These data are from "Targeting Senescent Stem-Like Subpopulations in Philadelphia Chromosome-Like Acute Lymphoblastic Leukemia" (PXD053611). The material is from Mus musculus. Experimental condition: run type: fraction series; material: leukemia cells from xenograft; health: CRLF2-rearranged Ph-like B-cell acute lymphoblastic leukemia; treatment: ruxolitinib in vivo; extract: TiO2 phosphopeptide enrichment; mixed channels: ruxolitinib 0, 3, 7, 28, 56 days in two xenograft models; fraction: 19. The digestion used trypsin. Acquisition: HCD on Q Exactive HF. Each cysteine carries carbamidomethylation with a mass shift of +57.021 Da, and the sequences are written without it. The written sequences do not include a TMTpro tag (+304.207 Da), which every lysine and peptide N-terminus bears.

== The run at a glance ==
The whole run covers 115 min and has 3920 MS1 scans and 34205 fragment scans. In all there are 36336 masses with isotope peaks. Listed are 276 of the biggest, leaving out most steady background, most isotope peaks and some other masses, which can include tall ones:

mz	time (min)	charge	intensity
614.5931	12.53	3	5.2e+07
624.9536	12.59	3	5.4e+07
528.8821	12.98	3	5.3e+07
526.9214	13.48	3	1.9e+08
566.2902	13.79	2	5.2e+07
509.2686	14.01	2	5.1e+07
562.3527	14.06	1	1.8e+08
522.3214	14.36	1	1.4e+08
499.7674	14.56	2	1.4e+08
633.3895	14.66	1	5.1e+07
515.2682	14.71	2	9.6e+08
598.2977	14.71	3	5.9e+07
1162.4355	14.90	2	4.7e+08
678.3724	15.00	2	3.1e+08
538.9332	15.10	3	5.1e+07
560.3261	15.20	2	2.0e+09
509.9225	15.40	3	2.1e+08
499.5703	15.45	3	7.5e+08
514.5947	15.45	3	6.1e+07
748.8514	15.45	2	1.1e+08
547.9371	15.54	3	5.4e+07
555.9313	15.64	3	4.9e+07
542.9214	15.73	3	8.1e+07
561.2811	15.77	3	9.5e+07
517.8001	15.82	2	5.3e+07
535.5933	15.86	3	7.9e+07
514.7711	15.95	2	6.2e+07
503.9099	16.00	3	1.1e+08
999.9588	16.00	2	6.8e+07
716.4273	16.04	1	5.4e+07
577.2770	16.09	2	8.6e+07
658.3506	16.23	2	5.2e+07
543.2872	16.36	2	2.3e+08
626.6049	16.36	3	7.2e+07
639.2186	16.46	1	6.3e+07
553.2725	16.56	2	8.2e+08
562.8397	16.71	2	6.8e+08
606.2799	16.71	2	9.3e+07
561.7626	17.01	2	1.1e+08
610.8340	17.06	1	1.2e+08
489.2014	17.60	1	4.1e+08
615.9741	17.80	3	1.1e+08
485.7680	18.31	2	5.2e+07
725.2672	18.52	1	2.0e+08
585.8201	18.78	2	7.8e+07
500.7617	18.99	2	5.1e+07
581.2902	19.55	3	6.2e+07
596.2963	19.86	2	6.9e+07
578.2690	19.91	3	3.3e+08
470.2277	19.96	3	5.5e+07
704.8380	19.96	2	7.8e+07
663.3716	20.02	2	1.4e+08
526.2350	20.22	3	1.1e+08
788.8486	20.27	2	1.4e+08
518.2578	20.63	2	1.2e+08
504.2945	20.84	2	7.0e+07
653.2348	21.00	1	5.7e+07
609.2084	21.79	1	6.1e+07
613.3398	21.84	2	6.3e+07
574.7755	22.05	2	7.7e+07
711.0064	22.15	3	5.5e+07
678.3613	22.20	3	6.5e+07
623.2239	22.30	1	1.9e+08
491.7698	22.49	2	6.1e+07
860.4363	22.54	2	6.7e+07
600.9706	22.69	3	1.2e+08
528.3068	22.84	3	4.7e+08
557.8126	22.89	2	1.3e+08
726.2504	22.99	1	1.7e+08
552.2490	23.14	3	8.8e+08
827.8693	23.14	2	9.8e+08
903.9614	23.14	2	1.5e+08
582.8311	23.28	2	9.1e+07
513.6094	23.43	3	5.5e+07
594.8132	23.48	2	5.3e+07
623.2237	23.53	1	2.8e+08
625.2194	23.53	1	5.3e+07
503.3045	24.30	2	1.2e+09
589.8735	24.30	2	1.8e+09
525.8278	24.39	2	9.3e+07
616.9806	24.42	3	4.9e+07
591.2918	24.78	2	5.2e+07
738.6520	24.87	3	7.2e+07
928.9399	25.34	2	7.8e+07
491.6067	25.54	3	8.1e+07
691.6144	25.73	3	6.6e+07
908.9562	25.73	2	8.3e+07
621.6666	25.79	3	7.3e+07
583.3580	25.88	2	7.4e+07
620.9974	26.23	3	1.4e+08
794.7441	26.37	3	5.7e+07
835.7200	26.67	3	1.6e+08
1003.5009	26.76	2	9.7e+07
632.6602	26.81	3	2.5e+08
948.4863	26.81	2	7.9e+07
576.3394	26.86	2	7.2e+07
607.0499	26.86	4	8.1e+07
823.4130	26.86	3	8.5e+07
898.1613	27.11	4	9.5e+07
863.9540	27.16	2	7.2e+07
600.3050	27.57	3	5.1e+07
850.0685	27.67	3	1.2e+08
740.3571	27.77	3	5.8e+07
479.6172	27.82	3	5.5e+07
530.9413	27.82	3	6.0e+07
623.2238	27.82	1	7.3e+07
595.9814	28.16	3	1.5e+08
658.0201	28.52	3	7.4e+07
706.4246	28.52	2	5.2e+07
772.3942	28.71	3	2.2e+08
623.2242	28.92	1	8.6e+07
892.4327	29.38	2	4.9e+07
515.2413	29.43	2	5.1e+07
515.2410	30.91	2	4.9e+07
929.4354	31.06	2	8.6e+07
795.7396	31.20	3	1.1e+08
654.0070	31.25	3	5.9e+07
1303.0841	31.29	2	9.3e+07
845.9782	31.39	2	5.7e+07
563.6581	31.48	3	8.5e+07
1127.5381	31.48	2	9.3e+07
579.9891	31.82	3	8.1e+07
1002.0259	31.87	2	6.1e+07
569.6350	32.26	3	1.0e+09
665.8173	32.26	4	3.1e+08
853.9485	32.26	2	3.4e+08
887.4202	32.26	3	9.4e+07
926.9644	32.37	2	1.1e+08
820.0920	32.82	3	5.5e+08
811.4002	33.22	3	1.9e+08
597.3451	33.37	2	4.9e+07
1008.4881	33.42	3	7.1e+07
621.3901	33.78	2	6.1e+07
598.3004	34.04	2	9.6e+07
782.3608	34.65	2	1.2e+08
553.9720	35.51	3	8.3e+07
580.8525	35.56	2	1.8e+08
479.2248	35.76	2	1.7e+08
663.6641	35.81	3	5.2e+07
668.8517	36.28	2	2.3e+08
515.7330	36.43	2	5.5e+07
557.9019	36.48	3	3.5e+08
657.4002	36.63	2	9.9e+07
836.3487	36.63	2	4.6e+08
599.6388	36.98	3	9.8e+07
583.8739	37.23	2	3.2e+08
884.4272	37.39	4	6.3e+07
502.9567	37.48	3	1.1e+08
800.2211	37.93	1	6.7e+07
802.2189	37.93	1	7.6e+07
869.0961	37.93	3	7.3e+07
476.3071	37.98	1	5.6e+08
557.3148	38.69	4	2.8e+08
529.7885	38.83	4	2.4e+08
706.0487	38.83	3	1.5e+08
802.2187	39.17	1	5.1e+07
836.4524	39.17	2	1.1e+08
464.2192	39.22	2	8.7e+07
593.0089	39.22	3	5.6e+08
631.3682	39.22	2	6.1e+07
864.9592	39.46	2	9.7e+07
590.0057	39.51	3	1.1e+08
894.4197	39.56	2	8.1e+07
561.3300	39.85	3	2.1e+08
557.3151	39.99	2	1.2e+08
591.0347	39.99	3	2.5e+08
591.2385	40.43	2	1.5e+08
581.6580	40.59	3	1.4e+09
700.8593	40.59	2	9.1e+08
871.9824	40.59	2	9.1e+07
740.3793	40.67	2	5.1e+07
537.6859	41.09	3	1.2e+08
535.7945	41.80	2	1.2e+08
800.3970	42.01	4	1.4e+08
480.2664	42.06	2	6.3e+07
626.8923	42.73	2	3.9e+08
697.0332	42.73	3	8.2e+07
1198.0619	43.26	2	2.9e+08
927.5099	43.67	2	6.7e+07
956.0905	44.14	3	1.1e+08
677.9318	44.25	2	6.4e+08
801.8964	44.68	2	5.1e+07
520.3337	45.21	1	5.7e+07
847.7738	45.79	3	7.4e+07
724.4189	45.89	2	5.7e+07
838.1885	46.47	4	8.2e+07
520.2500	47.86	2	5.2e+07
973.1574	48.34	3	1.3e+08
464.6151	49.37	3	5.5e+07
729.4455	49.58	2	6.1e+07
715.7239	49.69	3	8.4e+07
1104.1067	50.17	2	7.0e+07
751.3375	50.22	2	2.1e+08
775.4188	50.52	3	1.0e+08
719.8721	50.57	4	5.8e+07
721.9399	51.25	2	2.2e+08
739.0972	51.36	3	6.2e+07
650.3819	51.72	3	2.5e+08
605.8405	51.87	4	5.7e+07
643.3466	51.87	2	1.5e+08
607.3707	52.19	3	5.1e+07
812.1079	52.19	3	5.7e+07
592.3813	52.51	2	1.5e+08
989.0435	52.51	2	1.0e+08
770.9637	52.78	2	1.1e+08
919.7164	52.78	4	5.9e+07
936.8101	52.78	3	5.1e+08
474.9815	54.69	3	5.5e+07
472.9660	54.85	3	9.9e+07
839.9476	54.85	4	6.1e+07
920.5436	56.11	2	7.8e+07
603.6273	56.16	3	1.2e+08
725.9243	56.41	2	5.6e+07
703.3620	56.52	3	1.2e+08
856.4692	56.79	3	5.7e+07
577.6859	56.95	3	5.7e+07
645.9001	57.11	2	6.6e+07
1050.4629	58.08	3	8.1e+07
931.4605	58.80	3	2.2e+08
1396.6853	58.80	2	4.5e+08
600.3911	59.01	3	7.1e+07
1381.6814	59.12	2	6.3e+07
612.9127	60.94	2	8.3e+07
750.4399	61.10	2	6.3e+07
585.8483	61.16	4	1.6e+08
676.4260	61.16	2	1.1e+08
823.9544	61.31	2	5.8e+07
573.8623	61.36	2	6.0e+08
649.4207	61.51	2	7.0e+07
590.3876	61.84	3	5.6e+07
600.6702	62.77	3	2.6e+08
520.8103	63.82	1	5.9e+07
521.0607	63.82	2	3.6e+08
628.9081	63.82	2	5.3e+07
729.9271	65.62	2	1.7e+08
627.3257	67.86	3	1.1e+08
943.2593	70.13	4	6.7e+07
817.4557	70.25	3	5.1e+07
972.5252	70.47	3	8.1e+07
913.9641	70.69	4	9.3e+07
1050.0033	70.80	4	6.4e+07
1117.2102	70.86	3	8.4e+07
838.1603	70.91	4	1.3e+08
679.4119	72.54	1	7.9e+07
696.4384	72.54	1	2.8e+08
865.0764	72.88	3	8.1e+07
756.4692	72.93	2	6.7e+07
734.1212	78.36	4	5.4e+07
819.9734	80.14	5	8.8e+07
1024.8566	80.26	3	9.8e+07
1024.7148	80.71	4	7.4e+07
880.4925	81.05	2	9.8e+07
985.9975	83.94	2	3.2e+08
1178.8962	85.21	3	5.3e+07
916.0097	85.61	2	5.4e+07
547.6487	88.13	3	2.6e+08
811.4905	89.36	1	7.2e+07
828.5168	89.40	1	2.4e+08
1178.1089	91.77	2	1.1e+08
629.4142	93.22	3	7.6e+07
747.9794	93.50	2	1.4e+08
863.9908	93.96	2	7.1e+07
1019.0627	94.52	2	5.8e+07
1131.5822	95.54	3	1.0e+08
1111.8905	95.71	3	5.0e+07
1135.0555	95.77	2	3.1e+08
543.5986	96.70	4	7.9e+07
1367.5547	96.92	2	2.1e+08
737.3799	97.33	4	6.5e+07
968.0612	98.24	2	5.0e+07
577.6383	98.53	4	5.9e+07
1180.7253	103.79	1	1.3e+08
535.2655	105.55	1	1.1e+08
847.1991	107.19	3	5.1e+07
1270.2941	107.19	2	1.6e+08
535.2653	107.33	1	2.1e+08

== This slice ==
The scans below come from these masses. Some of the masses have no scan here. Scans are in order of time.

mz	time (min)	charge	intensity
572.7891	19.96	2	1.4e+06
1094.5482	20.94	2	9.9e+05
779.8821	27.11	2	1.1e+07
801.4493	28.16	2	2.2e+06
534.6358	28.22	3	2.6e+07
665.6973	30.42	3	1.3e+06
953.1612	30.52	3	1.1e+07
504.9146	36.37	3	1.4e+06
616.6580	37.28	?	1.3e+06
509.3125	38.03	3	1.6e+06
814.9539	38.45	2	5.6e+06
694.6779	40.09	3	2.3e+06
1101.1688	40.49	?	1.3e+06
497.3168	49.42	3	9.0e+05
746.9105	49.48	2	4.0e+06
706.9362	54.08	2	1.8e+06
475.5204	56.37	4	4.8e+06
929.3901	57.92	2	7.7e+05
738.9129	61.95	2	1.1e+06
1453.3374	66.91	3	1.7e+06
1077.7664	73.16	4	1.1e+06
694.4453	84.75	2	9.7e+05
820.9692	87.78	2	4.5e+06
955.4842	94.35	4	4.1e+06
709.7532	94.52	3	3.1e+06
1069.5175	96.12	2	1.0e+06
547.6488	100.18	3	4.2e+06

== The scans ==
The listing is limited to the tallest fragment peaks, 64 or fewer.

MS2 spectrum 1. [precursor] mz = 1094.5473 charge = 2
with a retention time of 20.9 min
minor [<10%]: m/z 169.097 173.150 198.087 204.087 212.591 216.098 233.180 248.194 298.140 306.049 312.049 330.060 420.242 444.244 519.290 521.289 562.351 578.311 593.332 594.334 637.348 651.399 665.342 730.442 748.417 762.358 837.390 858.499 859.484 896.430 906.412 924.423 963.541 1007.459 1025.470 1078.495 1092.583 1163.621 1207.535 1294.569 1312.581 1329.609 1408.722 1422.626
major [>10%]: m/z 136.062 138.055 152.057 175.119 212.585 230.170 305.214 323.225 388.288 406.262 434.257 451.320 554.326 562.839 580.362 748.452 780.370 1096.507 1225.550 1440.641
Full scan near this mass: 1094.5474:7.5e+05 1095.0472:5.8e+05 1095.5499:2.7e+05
Leading candidate: ESGSDGSTAESQPAEK
Est. probability: 0.99
Labelled peaks: 169.097: int. PA, 198.087: int. SQ-H2O, 216.098: int. SQ, 298.140: int. PAE, 305.214: cleaved tag, 406.262: a1, 434.257: b1, 451.320: y1, 521.289: b2, 562.351: y2-H2O, 578.311: b3, 580.362: y2, 637.348: a4, 651.399: y3, 665.342: b4, 730.442: y4-H2O, 748.452: y4, 762.358: b5-H2O, 780.370: b5, 837.390: b6, 858.499: y5-H2O, 859.484: y5-NH3, 896.430: a7, 906.412: b7-H2O, 924.423: b7, 963.541: y6, 1007.459: b8-H2O, 1025.470: b8, 1078.495: b9-H2O, 1092.583: y7, 1096.507: b9, 1163.621: y8, 1207.535: b10-H2O, 1225.550: b10, 1294.569: b11-H2O, 1312.581: b11, 1408.722: y11, 1422.626: b12-H2O, 1440.641: b12

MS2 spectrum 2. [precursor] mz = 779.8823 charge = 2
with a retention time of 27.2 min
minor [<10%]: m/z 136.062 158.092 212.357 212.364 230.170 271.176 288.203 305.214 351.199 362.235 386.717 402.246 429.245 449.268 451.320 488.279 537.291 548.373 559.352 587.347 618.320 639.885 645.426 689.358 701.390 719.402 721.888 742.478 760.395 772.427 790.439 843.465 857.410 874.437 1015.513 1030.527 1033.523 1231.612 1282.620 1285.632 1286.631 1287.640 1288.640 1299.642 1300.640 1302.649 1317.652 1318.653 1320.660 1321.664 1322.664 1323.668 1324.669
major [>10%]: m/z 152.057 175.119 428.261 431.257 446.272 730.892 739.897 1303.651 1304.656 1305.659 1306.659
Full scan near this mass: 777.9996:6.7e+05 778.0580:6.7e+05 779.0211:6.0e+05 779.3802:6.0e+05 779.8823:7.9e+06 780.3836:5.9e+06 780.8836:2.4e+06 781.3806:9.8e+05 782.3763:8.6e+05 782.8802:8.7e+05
Leading candidate: GS(ph)GVNAAGDGTIR
Est. probability: 0.99
Labelled peaks: 158.092: y1-NH3, 175.119: y1, 271.176: y2-NH3, 288.203: y2, 305.214: cleaved tag, 362.235: b1, 428.261: y4-H2O, 429.245: y4-NH3, 431.257: b2-H3PO4, 446.272: y4, 488.279: b3-H3PO4, 587.347: b4-H3PO4, 618.320: y6, 689.358: y7, 701.390: b5-H3PO4, 730.892: p-H3PO4 2+, 760.395: y8, 772.427: b6-H3PO4, 843.465: b7-H3PO4, 857.410: y9-NH3, 874.437: y9, 1015.513: b9-H3PO4, 1030.527: y11

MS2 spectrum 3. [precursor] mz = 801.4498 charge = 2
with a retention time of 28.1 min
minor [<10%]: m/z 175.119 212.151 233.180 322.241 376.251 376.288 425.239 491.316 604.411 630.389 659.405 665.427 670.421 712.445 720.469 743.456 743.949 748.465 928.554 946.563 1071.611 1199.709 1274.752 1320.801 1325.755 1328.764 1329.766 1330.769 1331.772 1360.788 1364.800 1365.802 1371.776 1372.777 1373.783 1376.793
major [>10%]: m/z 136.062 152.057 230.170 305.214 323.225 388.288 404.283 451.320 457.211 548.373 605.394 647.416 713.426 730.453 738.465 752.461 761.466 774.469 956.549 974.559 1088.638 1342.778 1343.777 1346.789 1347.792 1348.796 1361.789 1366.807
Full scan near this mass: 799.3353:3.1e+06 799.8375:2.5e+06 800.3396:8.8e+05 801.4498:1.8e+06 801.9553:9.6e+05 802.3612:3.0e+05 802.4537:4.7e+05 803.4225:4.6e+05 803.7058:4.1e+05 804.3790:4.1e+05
Leading candidate: VSRT(ph)PEPK
Est. probability: 0.99
Labelled peaks: 305.214: cleaved tag, 376.288: a1, 404.283: b1, 451.320: y1, 491.316: b2, 548.373: y2, 630.389: b3-NH3, 647.416: b3, 659.405: y3-H2O, 730.453: b4-H3PO4, 752.461: p-H3PO4 2+, 774.469: y4, 956.549: b6-H3PO4

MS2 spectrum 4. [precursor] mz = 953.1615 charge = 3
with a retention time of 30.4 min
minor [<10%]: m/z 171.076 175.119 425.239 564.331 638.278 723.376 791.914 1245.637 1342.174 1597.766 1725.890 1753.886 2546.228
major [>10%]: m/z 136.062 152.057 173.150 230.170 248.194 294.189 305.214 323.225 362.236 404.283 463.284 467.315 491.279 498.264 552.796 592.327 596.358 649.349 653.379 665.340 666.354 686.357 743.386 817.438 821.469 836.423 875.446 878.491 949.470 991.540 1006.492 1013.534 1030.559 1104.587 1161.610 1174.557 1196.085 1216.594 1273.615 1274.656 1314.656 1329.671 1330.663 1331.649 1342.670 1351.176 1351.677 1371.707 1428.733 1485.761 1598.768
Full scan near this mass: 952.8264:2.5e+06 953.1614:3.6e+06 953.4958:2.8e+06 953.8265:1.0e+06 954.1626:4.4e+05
Leading candidate: NLSSASHGPRSSPAEFSSSQHLLR at M+1
Est. probability: 0.55
Labelled peaks: 175.119: y1, 305.214: cleaved tag, 686.357: y12 2+, 743.386: b12 2+, 791.914: b13 2+, 1274.656: y11, 1371.707: y12, 1428.733: p 2+, 1485.761: b12

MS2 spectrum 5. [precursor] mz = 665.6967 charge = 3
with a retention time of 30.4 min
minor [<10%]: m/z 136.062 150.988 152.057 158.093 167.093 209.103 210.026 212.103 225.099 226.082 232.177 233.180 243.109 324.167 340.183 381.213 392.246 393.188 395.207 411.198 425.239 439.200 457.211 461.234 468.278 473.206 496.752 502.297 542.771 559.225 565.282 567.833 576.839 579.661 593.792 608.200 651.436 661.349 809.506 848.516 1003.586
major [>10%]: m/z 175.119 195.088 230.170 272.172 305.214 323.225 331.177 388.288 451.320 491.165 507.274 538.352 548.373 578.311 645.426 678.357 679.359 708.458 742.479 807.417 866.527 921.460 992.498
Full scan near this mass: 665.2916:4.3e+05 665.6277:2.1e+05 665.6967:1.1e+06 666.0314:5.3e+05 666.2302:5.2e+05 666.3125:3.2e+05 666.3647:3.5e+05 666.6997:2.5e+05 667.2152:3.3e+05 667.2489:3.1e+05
Leading candidate: SDATQNAHGTGISK
Est. probability: 0.99
Labelled peaks: 305.214: cleaved tag, 392.246: b1, 451.320: y1, 502.297: y7 2+, 507.274: b2, 538.352: y2, 565.282: b8 2+, 578.311: b3, 593.792: b9 2+, 651.436: y3, 661.349: b4-H2O, 679.359: b4, 708.458: y4, 807.417: b5, 809.506: y5, 848.516: y6-H2O, 866.527: y6, 921.460: b6, 992.498: b7, 1003.586: y7

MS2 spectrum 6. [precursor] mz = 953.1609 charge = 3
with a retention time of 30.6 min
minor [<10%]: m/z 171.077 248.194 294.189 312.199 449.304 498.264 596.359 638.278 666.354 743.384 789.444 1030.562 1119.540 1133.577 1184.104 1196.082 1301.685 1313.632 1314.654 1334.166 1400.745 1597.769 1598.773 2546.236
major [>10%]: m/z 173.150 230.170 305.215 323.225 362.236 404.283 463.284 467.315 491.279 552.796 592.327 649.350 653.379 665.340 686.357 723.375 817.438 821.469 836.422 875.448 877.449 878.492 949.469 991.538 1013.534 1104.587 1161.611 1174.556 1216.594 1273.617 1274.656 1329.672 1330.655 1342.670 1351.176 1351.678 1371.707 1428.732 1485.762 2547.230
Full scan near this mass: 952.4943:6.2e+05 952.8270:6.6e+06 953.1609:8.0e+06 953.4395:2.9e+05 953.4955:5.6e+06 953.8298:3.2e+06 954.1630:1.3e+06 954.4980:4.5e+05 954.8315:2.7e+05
Leading candidate: NLSSASHGPRSSPAEFSSSQHLLR at M+1
Est. probability: 0.40
Labelled peaks: 305.215: cleaved tag, 686.357: y12 2+, 743.384: b12 2+, 1119.540: y21 2+, 1274.656: y11, 1371.707: y12, 1428.732: p 2+, 1485.762: b12

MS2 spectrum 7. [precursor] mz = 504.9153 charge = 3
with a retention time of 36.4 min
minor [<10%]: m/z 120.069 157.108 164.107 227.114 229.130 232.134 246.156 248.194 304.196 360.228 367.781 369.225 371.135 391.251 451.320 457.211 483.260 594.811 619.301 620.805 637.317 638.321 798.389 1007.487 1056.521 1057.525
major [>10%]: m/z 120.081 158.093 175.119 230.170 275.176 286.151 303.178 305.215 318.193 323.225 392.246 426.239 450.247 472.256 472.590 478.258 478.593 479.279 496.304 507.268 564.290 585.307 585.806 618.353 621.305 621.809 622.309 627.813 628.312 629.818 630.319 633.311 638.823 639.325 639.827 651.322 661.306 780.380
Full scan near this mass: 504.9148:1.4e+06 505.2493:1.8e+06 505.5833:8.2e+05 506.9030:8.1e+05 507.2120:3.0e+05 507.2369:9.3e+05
Leading candidate: SSRFS(ph)GGFGAR
Est. probability: 0.99
Labelled peaks: 120.081: imm. F, 157.108: y1-H2O, 158.093: y1-NH3, 175.119: y1, 229.130: y2-NH3, 246.156: y2, 286.151: y3-NH3, 303.178: y3, 305.215: cleaved tag, 318.193: b3 2+, 392.246: b1, 426.239: b5-H3PO4 2+, 450.247: y4, 472.256: p-H3PO4 3+, 479.279: b2, 483.260: b7-H3PO4 2+, 507.268: y5, 564.290: y6, 585.307: b9-H3PO4 2+, 618.353: b3-NH3, 633.311: y7-H3PO4, 780.380: y8-H3PO4

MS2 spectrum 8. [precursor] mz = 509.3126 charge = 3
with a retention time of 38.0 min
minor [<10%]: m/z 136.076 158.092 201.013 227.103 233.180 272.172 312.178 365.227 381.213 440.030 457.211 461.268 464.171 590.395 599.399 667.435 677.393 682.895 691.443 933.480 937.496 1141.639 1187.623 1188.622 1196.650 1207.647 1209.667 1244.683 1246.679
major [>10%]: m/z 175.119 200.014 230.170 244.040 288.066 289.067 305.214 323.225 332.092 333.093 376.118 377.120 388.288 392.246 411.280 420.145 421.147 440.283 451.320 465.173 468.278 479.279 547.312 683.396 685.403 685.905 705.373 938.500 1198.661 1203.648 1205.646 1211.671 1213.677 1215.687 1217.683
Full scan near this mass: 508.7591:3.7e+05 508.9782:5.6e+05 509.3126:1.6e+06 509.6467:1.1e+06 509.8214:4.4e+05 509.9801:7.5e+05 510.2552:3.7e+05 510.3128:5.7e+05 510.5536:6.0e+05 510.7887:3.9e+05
Leading candidate: SSPELTRK
Est. probability: 0.75
Labelled peaks: 305.214: cleaved tag, 392.246: b1, 411.280: y4 2+, 451.320: y1, 461.268: b2-H2O, 479.279: b2, 590.395: y2-NH3, 691.443: y3-NH3, 705.373: b4

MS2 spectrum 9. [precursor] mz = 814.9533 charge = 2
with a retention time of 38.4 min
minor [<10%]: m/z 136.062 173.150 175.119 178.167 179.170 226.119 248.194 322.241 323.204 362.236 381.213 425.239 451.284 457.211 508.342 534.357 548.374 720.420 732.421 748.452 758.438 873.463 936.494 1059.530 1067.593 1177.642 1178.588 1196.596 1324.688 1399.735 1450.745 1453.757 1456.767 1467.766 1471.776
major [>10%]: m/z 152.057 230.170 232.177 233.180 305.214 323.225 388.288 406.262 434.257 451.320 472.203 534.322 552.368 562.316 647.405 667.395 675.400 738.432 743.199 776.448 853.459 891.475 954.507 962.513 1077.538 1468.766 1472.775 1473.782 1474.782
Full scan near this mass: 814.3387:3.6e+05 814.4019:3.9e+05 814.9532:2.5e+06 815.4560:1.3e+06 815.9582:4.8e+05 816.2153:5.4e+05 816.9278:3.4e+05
Leading candidate: EQITDADTK
Est. probability: 0.99
Labelled peaks: 305.214: cleaved tag, 406.262: a1, 434.257: b1, 451.320: y1, 534.322: a2, 534.357: y2-H2O, 552.368: y2, 562.316: b2, 647.405: a3, 667.395: y3, 675.400: b3, 720.420: y4-H2O, 738.432: y4, 748.452: a4, 758.438: b4-H2O, 776.448: b4, 853.459: y5, 873.463: b5-H2O, 891.475: b5, 936.494: y6-H2O, 954.507: y6, 962.513: b6, 1059.530: b7-H2O, 1067.593: y7, 1077.538: b7, 1177.642: y8-H2O, 1178.588: b8

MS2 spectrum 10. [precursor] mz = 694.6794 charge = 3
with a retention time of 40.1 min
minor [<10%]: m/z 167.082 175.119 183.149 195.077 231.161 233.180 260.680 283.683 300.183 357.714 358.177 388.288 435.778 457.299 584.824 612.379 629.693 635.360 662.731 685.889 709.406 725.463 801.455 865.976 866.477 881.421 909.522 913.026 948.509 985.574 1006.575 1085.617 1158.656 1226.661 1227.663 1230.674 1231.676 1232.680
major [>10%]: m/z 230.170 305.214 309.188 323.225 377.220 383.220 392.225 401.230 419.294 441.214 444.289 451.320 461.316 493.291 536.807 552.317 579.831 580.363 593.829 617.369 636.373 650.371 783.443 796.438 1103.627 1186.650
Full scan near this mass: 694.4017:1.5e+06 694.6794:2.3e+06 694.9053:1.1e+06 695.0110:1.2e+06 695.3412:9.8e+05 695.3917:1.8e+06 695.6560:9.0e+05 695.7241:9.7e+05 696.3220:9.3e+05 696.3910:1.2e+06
Leading candidate: RSS(ph)PS(ph)PPLSEEK
Est. probability: 0.95
Also possible: RS(ph)SPS(ph)PPLSEEK, 0.05
Labelled peaks, assuming the first: 231.161: b1 2+, 305.214: cleaved tag, 309.188: b3-H3PO4 2+, 357.714: b4-H3PO4 2+, 358.177: b3 2+, 441.214: b5-H3PO4 2+, 451.320: y1, 461.316: b1, 552.317: y7 2+, 580.363: y2, 617.369: b3-H3PO4, 635.360: y9-H3PO4 2+, 709.406: y3, 796.438: y4, 881.421: b5-H3PO4, 909.522: y5, 1006.575: y6, 1085.617: y7-H2O, 1103.627: y7

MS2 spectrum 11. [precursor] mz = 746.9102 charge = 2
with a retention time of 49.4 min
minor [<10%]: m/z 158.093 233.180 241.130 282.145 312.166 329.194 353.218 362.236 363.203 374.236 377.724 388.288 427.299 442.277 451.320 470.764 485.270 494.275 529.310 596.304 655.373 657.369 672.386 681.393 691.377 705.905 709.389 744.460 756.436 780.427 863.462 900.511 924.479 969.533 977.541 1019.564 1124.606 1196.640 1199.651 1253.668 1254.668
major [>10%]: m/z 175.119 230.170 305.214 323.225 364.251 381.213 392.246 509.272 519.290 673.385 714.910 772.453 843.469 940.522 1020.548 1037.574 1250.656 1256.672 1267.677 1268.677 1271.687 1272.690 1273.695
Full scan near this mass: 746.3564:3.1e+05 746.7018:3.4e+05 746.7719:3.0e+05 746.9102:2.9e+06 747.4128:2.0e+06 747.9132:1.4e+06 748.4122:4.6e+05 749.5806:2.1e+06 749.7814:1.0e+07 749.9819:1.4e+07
Leading candidate: SPPSVQSLAM(ox)R
Est. probability: 0.99
Labelled peaks: 158.093: y1-NH3, 175.119: y1, 305.214: cleaved tag, 329.194: y3-CH4SO, 364.251: a1, 392.246: b1, 442.277: y4-CH4SO, 529.310: y5-CH4SO, 655.373: b4-H2O, 657.369: y6-CH4SO, 673.385: b4, 714.910: p-CH4SO 2+, 744.460: a5, 756.436: y7-CH4SO, 772.453: b5, 843.469: y8-CH4SO, 900.511: b6, 940.522: y9-CH4SO, 969.533: b7-H2O, 1037.574: y10-CH4SO

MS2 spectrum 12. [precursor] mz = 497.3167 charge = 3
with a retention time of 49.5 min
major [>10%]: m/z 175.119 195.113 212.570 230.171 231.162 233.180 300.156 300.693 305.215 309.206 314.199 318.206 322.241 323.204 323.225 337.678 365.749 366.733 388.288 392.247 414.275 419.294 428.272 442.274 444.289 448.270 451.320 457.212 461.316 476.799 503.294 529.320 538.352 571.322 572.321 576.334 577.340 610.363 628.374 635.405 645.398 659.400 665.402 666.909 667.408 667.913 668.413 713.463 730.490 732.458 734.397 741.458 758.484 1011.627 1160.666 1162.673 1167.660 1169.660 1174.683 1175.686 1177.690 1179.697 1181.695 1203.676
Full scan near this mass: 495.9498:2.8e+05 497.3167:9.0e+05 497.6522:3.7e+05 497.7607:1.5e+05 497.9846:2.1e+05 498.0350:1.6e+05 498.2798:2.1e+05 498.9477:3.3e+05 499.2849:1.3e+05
Leading candidate: RPSLPPSK
Est. probability: 0.99
Labelled peaks: 231.162: b1 2+, 305.215: cleaved tag, 314.199: b3-H2O 2+, 318.206: y3 2+, 323.204: b3 2+, 366.733: y4 2+, 428.272: b5 2+, 451.320: y1, 461.316: b1, 476.799: b6 2+, 538.352: y2, 628.374: b3-NH3, 635.405: y3, 645.398: b3, 730.490: a4, 732.458: y4, 741.458: b4-NH3, 758.484: b4

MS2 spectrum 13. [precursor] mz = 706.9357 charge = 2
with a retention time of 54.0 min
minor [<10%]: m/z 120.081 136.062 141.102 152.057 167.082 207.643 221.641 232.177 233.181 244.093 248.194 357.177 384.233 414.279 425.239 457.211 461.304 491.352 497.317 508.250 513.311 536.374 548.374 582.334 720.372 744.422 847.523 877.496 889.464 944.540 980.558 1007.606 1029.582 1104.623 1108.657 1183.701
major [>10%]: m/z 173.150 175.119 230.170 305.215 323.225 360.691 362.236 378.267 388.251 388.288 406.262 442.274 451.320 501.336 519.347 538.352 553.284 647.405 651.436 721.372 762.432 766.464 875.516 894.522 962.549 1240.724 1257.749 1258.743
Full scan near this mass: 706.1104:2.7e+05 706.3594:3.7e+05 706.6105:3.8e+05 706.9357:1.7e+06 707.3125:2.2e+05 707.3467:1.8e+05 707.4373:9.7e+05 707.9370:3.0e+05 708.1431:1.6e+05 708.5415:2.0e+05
Leading candidate: TIQDISK
Est. probability: 0.99
Labelled peaks: 244.093: int. QD, 305.215: cleaved tag, 357.177: int. IQD, 378.267: a1, 406.262: b1, 451.320: y1, 491.352: a2, 501.336: b2-H2O, 519.347: b2, 538.352: y2, 647.405: b3, 651.436: y3, 744.422: b4-H2O, 762.432: b4, 766.464: y4, 847.523: a5, 875.516: b5, 877.496: y5-NH3, 894.522: y5, 944.540: b6-H2O, 962.549: b6, 1007.606: y6

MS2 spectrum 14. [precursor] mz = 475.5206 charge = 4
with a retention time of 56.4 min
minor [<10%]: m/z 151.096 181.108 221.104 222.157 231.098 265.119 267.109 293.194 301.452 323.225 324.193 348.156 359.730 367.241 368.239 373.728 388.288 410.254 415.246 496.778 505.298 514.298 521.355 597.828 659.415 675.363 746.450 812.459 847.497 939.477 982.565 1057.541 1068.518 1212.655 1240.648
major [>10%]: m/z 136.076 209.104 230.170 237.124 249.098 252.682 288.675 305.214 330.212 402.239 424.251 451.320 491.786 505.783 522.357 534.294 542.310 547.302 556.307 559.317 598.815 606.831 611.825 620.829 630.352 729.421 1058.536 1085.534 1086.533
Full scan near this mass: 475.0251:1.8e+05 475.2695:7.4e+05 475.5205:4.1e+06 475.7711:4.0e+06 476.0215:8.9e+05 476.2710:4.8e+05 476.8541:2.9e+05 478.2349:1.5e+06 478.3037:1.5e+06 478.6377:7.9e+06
Leading candidate: RDAVTYTEHAK
Est. probability: 0.99
Labelled peaks: 136.076: imm. Y, 181.108: int. HA-CO, 209.104: int. HA, 231.098: int. TE, 237.124: int. TY-CO, 249.098: int. EH-H2O, 265.119: int. TY, 267.109: int. EH, 288.675: b2 2+, 305.214: cleaved tag, 324.193: b3 2+, 330.212: y3 2+, 373.728: b4 2+, 415.246: b5-H2O 2+, 424.251: b5 2+, 451.320: y1, 496.778: b6-H2O 2+, 505.783: b6 2+, 522.357: y2, 547.302: b7-H2O 2+, 556.307: b7 2+, 559.317: b2-NH3, 611.825: b8-H2O 2+, 620.829: b8 2+, 630.352: b3-NH3, 659.415: y3, 729.421: b4-NH3, 746.450: b4, 847.497: b5, 1212.655: a8, 1240.648: b8

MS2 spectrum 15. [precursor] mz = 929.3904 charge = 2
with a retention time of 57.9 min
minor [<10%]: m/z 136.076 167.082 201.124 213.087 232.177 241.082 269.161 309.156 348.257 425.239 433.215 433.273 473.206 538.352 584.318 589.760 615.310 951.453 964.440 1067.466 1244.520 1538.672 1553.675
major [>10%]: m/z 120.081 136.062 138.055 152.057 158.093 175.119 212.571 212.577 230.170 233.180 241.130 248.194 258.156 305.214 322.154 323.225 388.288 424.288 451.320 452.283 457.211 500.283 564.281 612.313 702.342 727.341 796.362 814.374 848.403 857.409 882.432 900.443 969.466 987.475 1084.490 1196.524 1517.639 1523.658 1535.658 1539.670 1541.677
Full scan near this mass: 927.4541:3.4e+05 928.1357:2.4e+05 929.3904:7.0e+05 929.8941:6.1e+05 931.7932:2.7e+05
Leading candidate: FCDS(ph)PTSDLEM(ox)R
Est. probability: 0.80
Also possible: FCDSPTS(ph)DLEM(ox)R, 0.10; FCDSPT(ph)SDLEM(ox)R, 0.05
Labelled peaks, assuming the first: 120.081: imm. F, 158.093: y1-NH3, 175.119: y1, 258.156: y2-CH4SO, 305.214: cleaved tag, 322.154: y2, 424.288: a1, 452.283: b1, 500.283: y4-CH4SO, 564.281: y4, 584.318: a2, 612.313: b2, 615.310: y5-CH4SO, 702.342: y6-CH4SO, 727.341: b3, 796.362: b4-H3PO4, 900.443: y8-CH4SO, 964.440: y8, 1196.524: b8-H3PO4

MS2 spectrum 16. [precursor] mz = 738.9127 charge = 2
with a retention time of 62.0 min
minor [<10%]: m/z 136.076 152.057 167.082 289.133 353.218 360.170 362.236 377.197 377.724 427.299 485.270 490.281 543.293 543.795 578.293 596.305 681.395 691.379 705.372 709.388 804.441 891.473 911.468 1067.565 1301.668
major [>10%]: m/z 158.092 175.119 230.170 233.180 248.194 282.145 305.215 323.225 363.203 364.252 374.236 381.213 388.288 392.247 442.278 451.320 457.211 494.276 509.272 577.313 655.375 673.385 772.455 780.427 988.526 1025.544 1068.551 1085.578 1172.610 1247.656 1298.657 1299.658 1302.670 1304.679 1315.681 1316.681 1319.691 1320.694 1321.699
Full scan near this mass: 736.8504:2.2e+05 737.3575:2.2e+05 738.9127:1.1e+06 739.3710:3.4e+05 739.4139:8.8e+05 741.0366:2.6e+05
Against scan 11, this peptide measures about 16.00 Da lighter. The peaks in common include that scan's b1, b4, b5 and y1.
Leading candidate: SPPSVQSLAMR
Est. probability: 0.99
Labelled peaks: 158.092: y1-NH3, 175.119: y1, 282.145: int. PPS, 289.133: y2-NH3, 305.215: cleaved tag, 360.170: y3-NH3, 364.252: a1, 377.197: y3, 381.213: int. PPSV, 392.247: b1, 490.281: y4, 509.272: int. PPSVQ, 543.293: y10 2+, 543.795: y10 2+ isotope, 577.313: y5, 596.305: int. PPSVQS, 655.375: b4-H2O, 673.385: b4, 705.372: y6, 772.455: b5, 804.441: y7, 891.473: y8, 988.526: y9, 1067.565: y10-H2O, 1068.551: y10-NH3, 1085.578: y10

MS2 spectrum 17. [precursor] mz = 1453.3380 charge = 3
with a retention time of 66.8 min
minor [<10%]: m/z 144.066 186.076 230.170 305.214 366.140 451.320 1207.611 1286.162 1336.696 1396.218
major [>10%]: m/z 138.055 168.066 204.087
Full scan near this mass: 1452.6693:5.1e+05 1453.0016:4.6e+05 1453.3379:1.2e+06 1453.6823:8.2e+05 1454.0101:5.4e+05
Leading candidate: no confident match

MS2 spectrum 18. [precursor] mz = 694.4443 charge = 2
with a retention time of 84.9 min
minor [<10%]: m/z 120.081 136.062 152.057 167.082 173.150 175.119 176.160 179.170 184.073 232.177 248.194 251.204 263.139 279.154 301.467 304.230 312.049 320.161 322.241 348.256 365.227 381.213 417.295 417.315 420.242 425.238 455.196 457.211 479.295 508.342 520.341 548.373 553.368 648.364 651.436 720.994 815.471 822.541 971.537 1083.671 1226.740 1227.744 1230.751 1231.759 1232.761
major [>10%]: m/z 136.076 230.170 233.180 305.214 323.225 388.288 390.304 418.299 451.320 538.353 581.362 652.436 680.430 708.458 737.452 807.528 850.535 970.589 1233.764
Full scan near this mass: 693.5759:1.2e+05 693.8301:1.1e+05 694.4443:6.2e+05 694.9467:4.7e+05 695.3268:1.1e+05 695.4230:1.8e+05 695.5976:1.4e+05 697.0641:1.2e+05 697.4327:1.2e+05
Leading candidate: IYVGLSK
Est. probability: 0.99
Labelled peaks: 136.076: imm. Y, 263.139: int. YV, 305.214: cleaved tag, 320.161: int. YVG, 390.304: a1, 418.299: b1, 451.320: y1, 520.341: y2-H2O, 538.353: y2, 553.368: a2, 581.362: b2, 651.436: y3, 652.436: a3, 680.430: b3, 708.458: y4, 737.452: b4, 807.528: y5, 822.541: a5, 850.535: b5, 970.589: y6

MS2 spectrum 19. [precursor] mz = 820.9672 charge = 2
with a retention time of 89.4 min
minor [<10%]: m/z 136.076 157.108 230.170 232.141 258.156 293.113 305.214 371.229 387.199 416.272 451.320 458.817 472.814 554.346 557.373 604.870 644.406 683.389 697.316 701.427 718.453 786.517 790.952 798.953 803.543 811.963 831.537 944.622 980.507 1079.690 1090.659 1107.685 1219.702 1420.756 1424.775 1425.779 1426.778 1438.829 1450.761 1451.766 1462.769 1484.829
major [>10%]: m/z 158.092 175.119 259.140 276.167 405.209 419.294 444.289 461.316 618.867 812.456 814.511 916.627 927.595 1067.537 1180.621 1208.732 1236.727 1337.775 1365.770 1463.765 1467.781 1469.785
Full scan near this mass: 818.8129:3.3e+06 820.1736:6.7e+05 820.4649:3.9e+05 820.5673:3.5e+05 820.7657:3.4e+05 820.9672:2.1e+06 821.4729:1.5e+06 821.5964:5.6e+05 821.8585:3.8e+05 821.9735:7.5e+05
Leading candidate: RISGLIYEETR
Est. probability: 0.99
Labelled peaks: 136.076: imm. Y, 157.108: y1-H2O, 158.092: y1-NH3, 175.119: y1, 258.156: y2-H2O, 259.140: y2-NH3, 276.167: y2, 293.113: int. YE, 305.214: cleaved tag, 371.229: int. ISGL, 387.199: y3-H2O, 405.209: y3, 416.272: b5 2+, 461.316: b1, 472.814: b6 2+, 554.346: b7 2+, 557.373: b2-NH3, 618.867: b8 2+, 644.406: b3-NH3, 683.389: b9 2+, 697.316: y5, 701.427: b4-NH3, 718.453: b4, 803.543: a5, 811.963: p-H2O 2+, 812.456: p-NH3 2+, 814.511: b5-NH3, 831.537: b5, 916.627: a6, 927.595: b6-NH3, 944.622: b6, 980.507: y8, 1067.537: y9, 1079.690: a7, 1090.659: b7-NH3, 1107.685: b7, 1180.621: y10, 1208.732: a8, 1219.702: b8-NH3, 1236.727: b8, 1337.775: a9, 1365.770: b9

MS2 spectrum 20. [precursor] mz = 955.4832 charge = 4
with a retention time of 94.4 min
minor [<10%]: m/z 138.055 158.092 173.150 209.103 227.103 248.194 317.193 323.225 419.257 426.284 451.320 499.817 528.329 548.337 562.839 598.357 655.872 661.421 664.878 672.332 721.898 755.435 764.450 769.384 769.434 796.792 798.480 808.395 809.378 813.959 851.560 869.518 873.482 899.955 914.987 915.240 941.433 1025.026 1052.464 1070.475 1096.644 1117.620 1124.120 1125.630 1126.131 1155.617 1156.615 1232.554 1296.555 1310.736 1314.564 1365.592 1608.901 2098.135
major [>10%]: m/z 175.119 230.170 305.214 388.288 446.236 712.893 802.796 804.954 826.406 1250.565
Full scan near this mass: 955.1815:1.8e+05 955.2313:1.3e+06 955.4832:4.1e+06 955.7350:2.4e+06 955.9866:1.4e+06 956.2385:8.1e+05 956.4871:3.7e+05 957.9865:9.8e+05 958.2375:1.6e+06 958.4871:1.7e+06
Leading candidate: NKFGS(ph)ADNIAHLKDPM(ox)EDGPPEEAAR at M+1
Est. probability: 0.90
Also possible: NKFGS(ph)ADNIAHLKDP(ox)MEDGPPEEAAR at M+1, 0.10
Labelled peaks, assuming the first: 158.092: y1-NH3, 175.119: y1, 209.103: int. AH, 227.103: int. PE, 305.214: cleaved tag, 317.193: y3, 419.257: b1, 426.284: b2 2+, 446.236: y4, 499.817: b3 2+, 528.329: b4 2+, 548.337: int. KD, 562.839: b5-H3PO4 2+, 598.357: b6-H3PO4 2+, 655.872: b7-H3PO4 2+, 661.421: int. LKD, 672.332: y6, 712.893: b8-H3PO4 2+, 769.384: y7, 769.434: b9-H3PO4 2+, 798.480: int. HLKD, 804.954: b10-H3PO4 2+, 808.395: y8-H2O, 809.378: y8-NH3, 826.406: y8, 851.560: b2, 873.482: b11-H3PO4 2+, 941.433: y9, 1052.464: y10-H2O, 1070.475: y10, 1250.565: y12-CH4SO, 1296.555: y12-H2O, 1310.736: b7-H3PO4, 1314.564: y12, 1365.592: y13-CH4SO, 1608.901: b10-H3PO4

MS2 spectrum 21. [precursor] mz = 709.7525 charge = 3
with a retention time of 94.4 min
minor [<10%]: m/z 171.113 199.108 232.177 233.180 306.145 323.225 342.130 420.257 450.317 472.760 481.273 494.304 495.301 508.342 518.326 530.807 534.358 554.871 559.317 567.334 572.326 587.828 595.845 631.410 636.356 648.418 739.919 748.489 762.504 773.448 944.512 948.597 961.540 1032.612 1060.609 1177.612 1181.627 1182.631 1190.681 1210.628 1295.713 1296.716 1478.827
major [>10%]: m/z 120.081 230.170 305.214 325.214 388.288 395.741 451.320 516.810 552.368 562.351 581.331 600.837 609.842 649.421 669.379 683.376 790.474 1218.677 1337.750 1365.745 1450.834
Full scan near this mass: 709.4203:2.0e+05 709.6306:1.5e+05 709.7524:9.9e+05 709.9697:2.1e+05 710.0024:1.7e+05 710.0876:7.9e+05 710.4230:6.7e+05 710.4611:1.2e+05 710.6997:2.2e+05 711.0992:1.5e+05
Leading candidate: TRLDNGVTGFIPTK
Est. probability: 0.99
Labelled peaks: 120.081: imm. F, 171.113: int. PT-CO, 199.108: int. PT, 305.214: cleaved tag, 306.145: int. TGF, 325.214: y3 2+, 395.741: b4 2+, 451.320: y1, 472.760: b6-NH3 2+, 481.273: b6 2+, 530.807: b7 2+, 534.358: y2-H2O, 552.368: y2, 572.326: b8-H2O 2+, 581.331: b8 2+, 600.837: b9-H2O 2+, 609.842: b9 2+, 631.410: y3-H2O, 649.421: y3, 683.376: b10 2+, 739.919: b11 2+, 762.504: y4, 773.448: b4-NH3, 790.474: b4, 944.512: b6-NH3, 961.540: b6, 1032.612: a7, 1060.609: b7, 1190.681: a9, 1218.677: b9, 1337.750: a10, 1365.745: b10, 1450.834: a11, 1478.827: b11

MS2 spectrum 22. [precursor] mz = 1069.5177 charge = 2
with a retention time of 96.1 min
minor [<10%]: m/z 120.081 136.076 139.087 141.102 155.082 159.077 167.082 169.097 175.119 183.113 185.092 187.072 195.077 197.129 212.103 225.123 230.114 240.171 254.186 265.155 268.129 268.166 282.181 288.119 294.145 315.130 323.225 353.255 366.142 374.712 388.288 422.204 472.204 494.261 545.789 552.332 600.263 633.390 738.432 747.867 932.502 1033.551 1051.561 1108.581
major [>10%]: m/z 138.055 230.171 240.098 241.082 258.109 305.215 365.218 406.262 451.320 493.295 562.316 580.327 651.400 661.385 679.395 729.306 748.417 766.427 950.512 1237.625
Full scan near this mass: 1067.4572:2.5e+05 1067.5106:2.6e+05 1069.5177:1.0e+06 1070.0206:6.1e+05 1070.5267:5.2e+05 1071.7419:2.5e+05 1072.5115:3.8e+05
Leading candidate: TSSVSPSTGEQEIS(ph)VVF
Est. probability: 0.99
Labelled peaks: 120.081: imm. F, 159.077: int. TG, 167.082: int. SP-H2O, 185.092: int. SP, 187.072: int. GE, 230.114: int. EQ-CO, 240.098: int. EQ-H2O, 258.109: int. EQ, 265.155: y2, 288.119: int. TGE, 305.215: cleaved tag, 315.130: int. GEQ, 366.142: int. S(ph)VV, 406.262: b1, 472.204: int. PSTGE, 493.295: b2, 552.332: a3, 562.316: b3-H2O, 580.327: b3, 600.263: int. PSTGEQ, 651.400: a4, 661.385: b4-H2O, 679.395: b4, 738.432: a5, 748.417: b5-H2O, 766.427: b5, 932.502: b7-H2O, 950.512: b7, 1033.551: b8-H2O, 1051.561: b8, 1108.581: b9, 1237.625: b10

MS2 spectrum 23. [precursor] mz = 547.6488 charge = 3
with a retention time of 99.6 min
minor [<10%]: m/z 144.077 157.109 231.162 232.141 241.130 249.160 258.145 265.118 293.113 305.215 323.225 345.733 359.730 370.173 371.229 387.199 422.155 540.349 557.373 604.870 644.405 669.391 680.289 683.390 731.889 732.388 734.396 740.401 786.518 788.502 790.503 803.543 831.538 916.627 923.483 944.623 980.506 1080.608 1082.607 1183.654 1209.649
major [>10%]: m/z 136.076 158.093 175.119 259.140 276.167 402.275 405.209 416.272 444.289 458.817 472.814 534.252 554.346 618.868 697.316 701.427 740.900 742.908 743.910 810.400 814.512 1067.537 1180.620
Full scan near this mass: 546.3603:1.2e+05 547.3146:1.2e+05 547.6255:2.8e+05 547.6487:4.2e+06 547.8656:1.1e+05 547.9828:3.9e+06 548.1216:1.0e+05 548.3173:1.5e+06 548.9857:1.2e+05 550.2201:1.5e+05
Same neutral mass as scan 19, at another charge, but 10 min later. Recurring here: scan 19's b9 2+, y1, y2, y3, y5, y8, y9 and y10.
Leading candidate: RISGLIYEETR
Est. probability: 0.99
Labelled peaks: 136.076: imm. Y, 157.109: y1-H2O, 158.093: y1-NH3, 175.119: y1, 231.162: b1 2+, 258.145: int. ISG, 259.140: y2-NH3, 265.118: int. YE-CO, 276.167: y2, 293.113: int. YE, 305.215: cleaved tag, 359.730: b4 2+, 371.229: int. ISGL, 387.199: y3-H2O, 405.209: y3, 416.272: b5 2+, 422.155: int. YEE, 472.814: b6 2+, 534.252: y4, 554.346: b7 2+, 557.373: b2-NH3, 618.868: b8 2+, 644.405: b3-NH3, 680.289: y5-NH3, 683.390: b9 2+, 697.316: y5, 701.427: b4-NH3, 803.543: a5, 810.400: y6, 814.512: b5-NH3, 831.538: b5, 916.627: a6, 923.483: y7, 944.623: b6, 980.506: y8, 1067.537: y9, 1180.620: y10

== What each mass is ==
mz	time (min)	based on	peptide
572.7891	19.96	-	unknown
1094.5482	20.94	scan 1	ESGSDGSTAESQPAEK
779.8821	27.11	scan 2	GS(ph)GVNAAGDGTIR
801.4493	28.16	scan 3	VSRT(ph)PEPK
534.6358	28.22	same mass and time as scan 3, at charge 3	VSRT(ph)PEPK
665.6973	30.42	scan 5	SDATQNAHGTGISK
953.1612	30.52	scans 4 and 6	NLSSASHGPRSSPAEFSSSQHLLR at M+1 (uncertain)
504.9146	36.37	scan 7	SSRFS(ph)GGFGAR
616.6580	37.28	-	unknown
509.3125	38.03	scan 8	SSPELTRK (uncertain)
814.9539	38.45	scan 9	EQITDADTK
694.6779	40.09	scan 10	RSS(ph)PS(ph)PPLSEEK (site uncertain)
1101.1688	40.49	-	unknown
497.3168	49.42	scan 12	RPSLPPSK
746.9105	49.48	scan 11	SPPSVQSLAM(ox)R
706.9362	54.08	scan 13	TIQDISK
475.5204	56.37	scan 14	RDAVTYTEHAK
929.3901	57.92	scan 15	FCDS(ph)PTSDLEM(ox)R (site uncertain)
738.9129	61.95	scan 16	SPPSVQSLAMR
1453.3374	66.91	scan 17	unknown
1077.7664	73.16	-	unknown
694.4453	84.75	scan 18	IYVGLSK
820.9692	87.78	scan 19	RISGLIYEETR
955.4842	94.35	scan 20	NKFGS(ph)ADNIAHLKDPM(ox)EDGPPEEAAR at M+1 (site uncertain)
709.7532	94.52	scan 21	TRLDNGVTGFIPTK
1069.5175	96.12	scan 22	TSSVSPSTGEQEIS(ph)VVF
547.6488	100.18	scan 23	RISGLIYEETR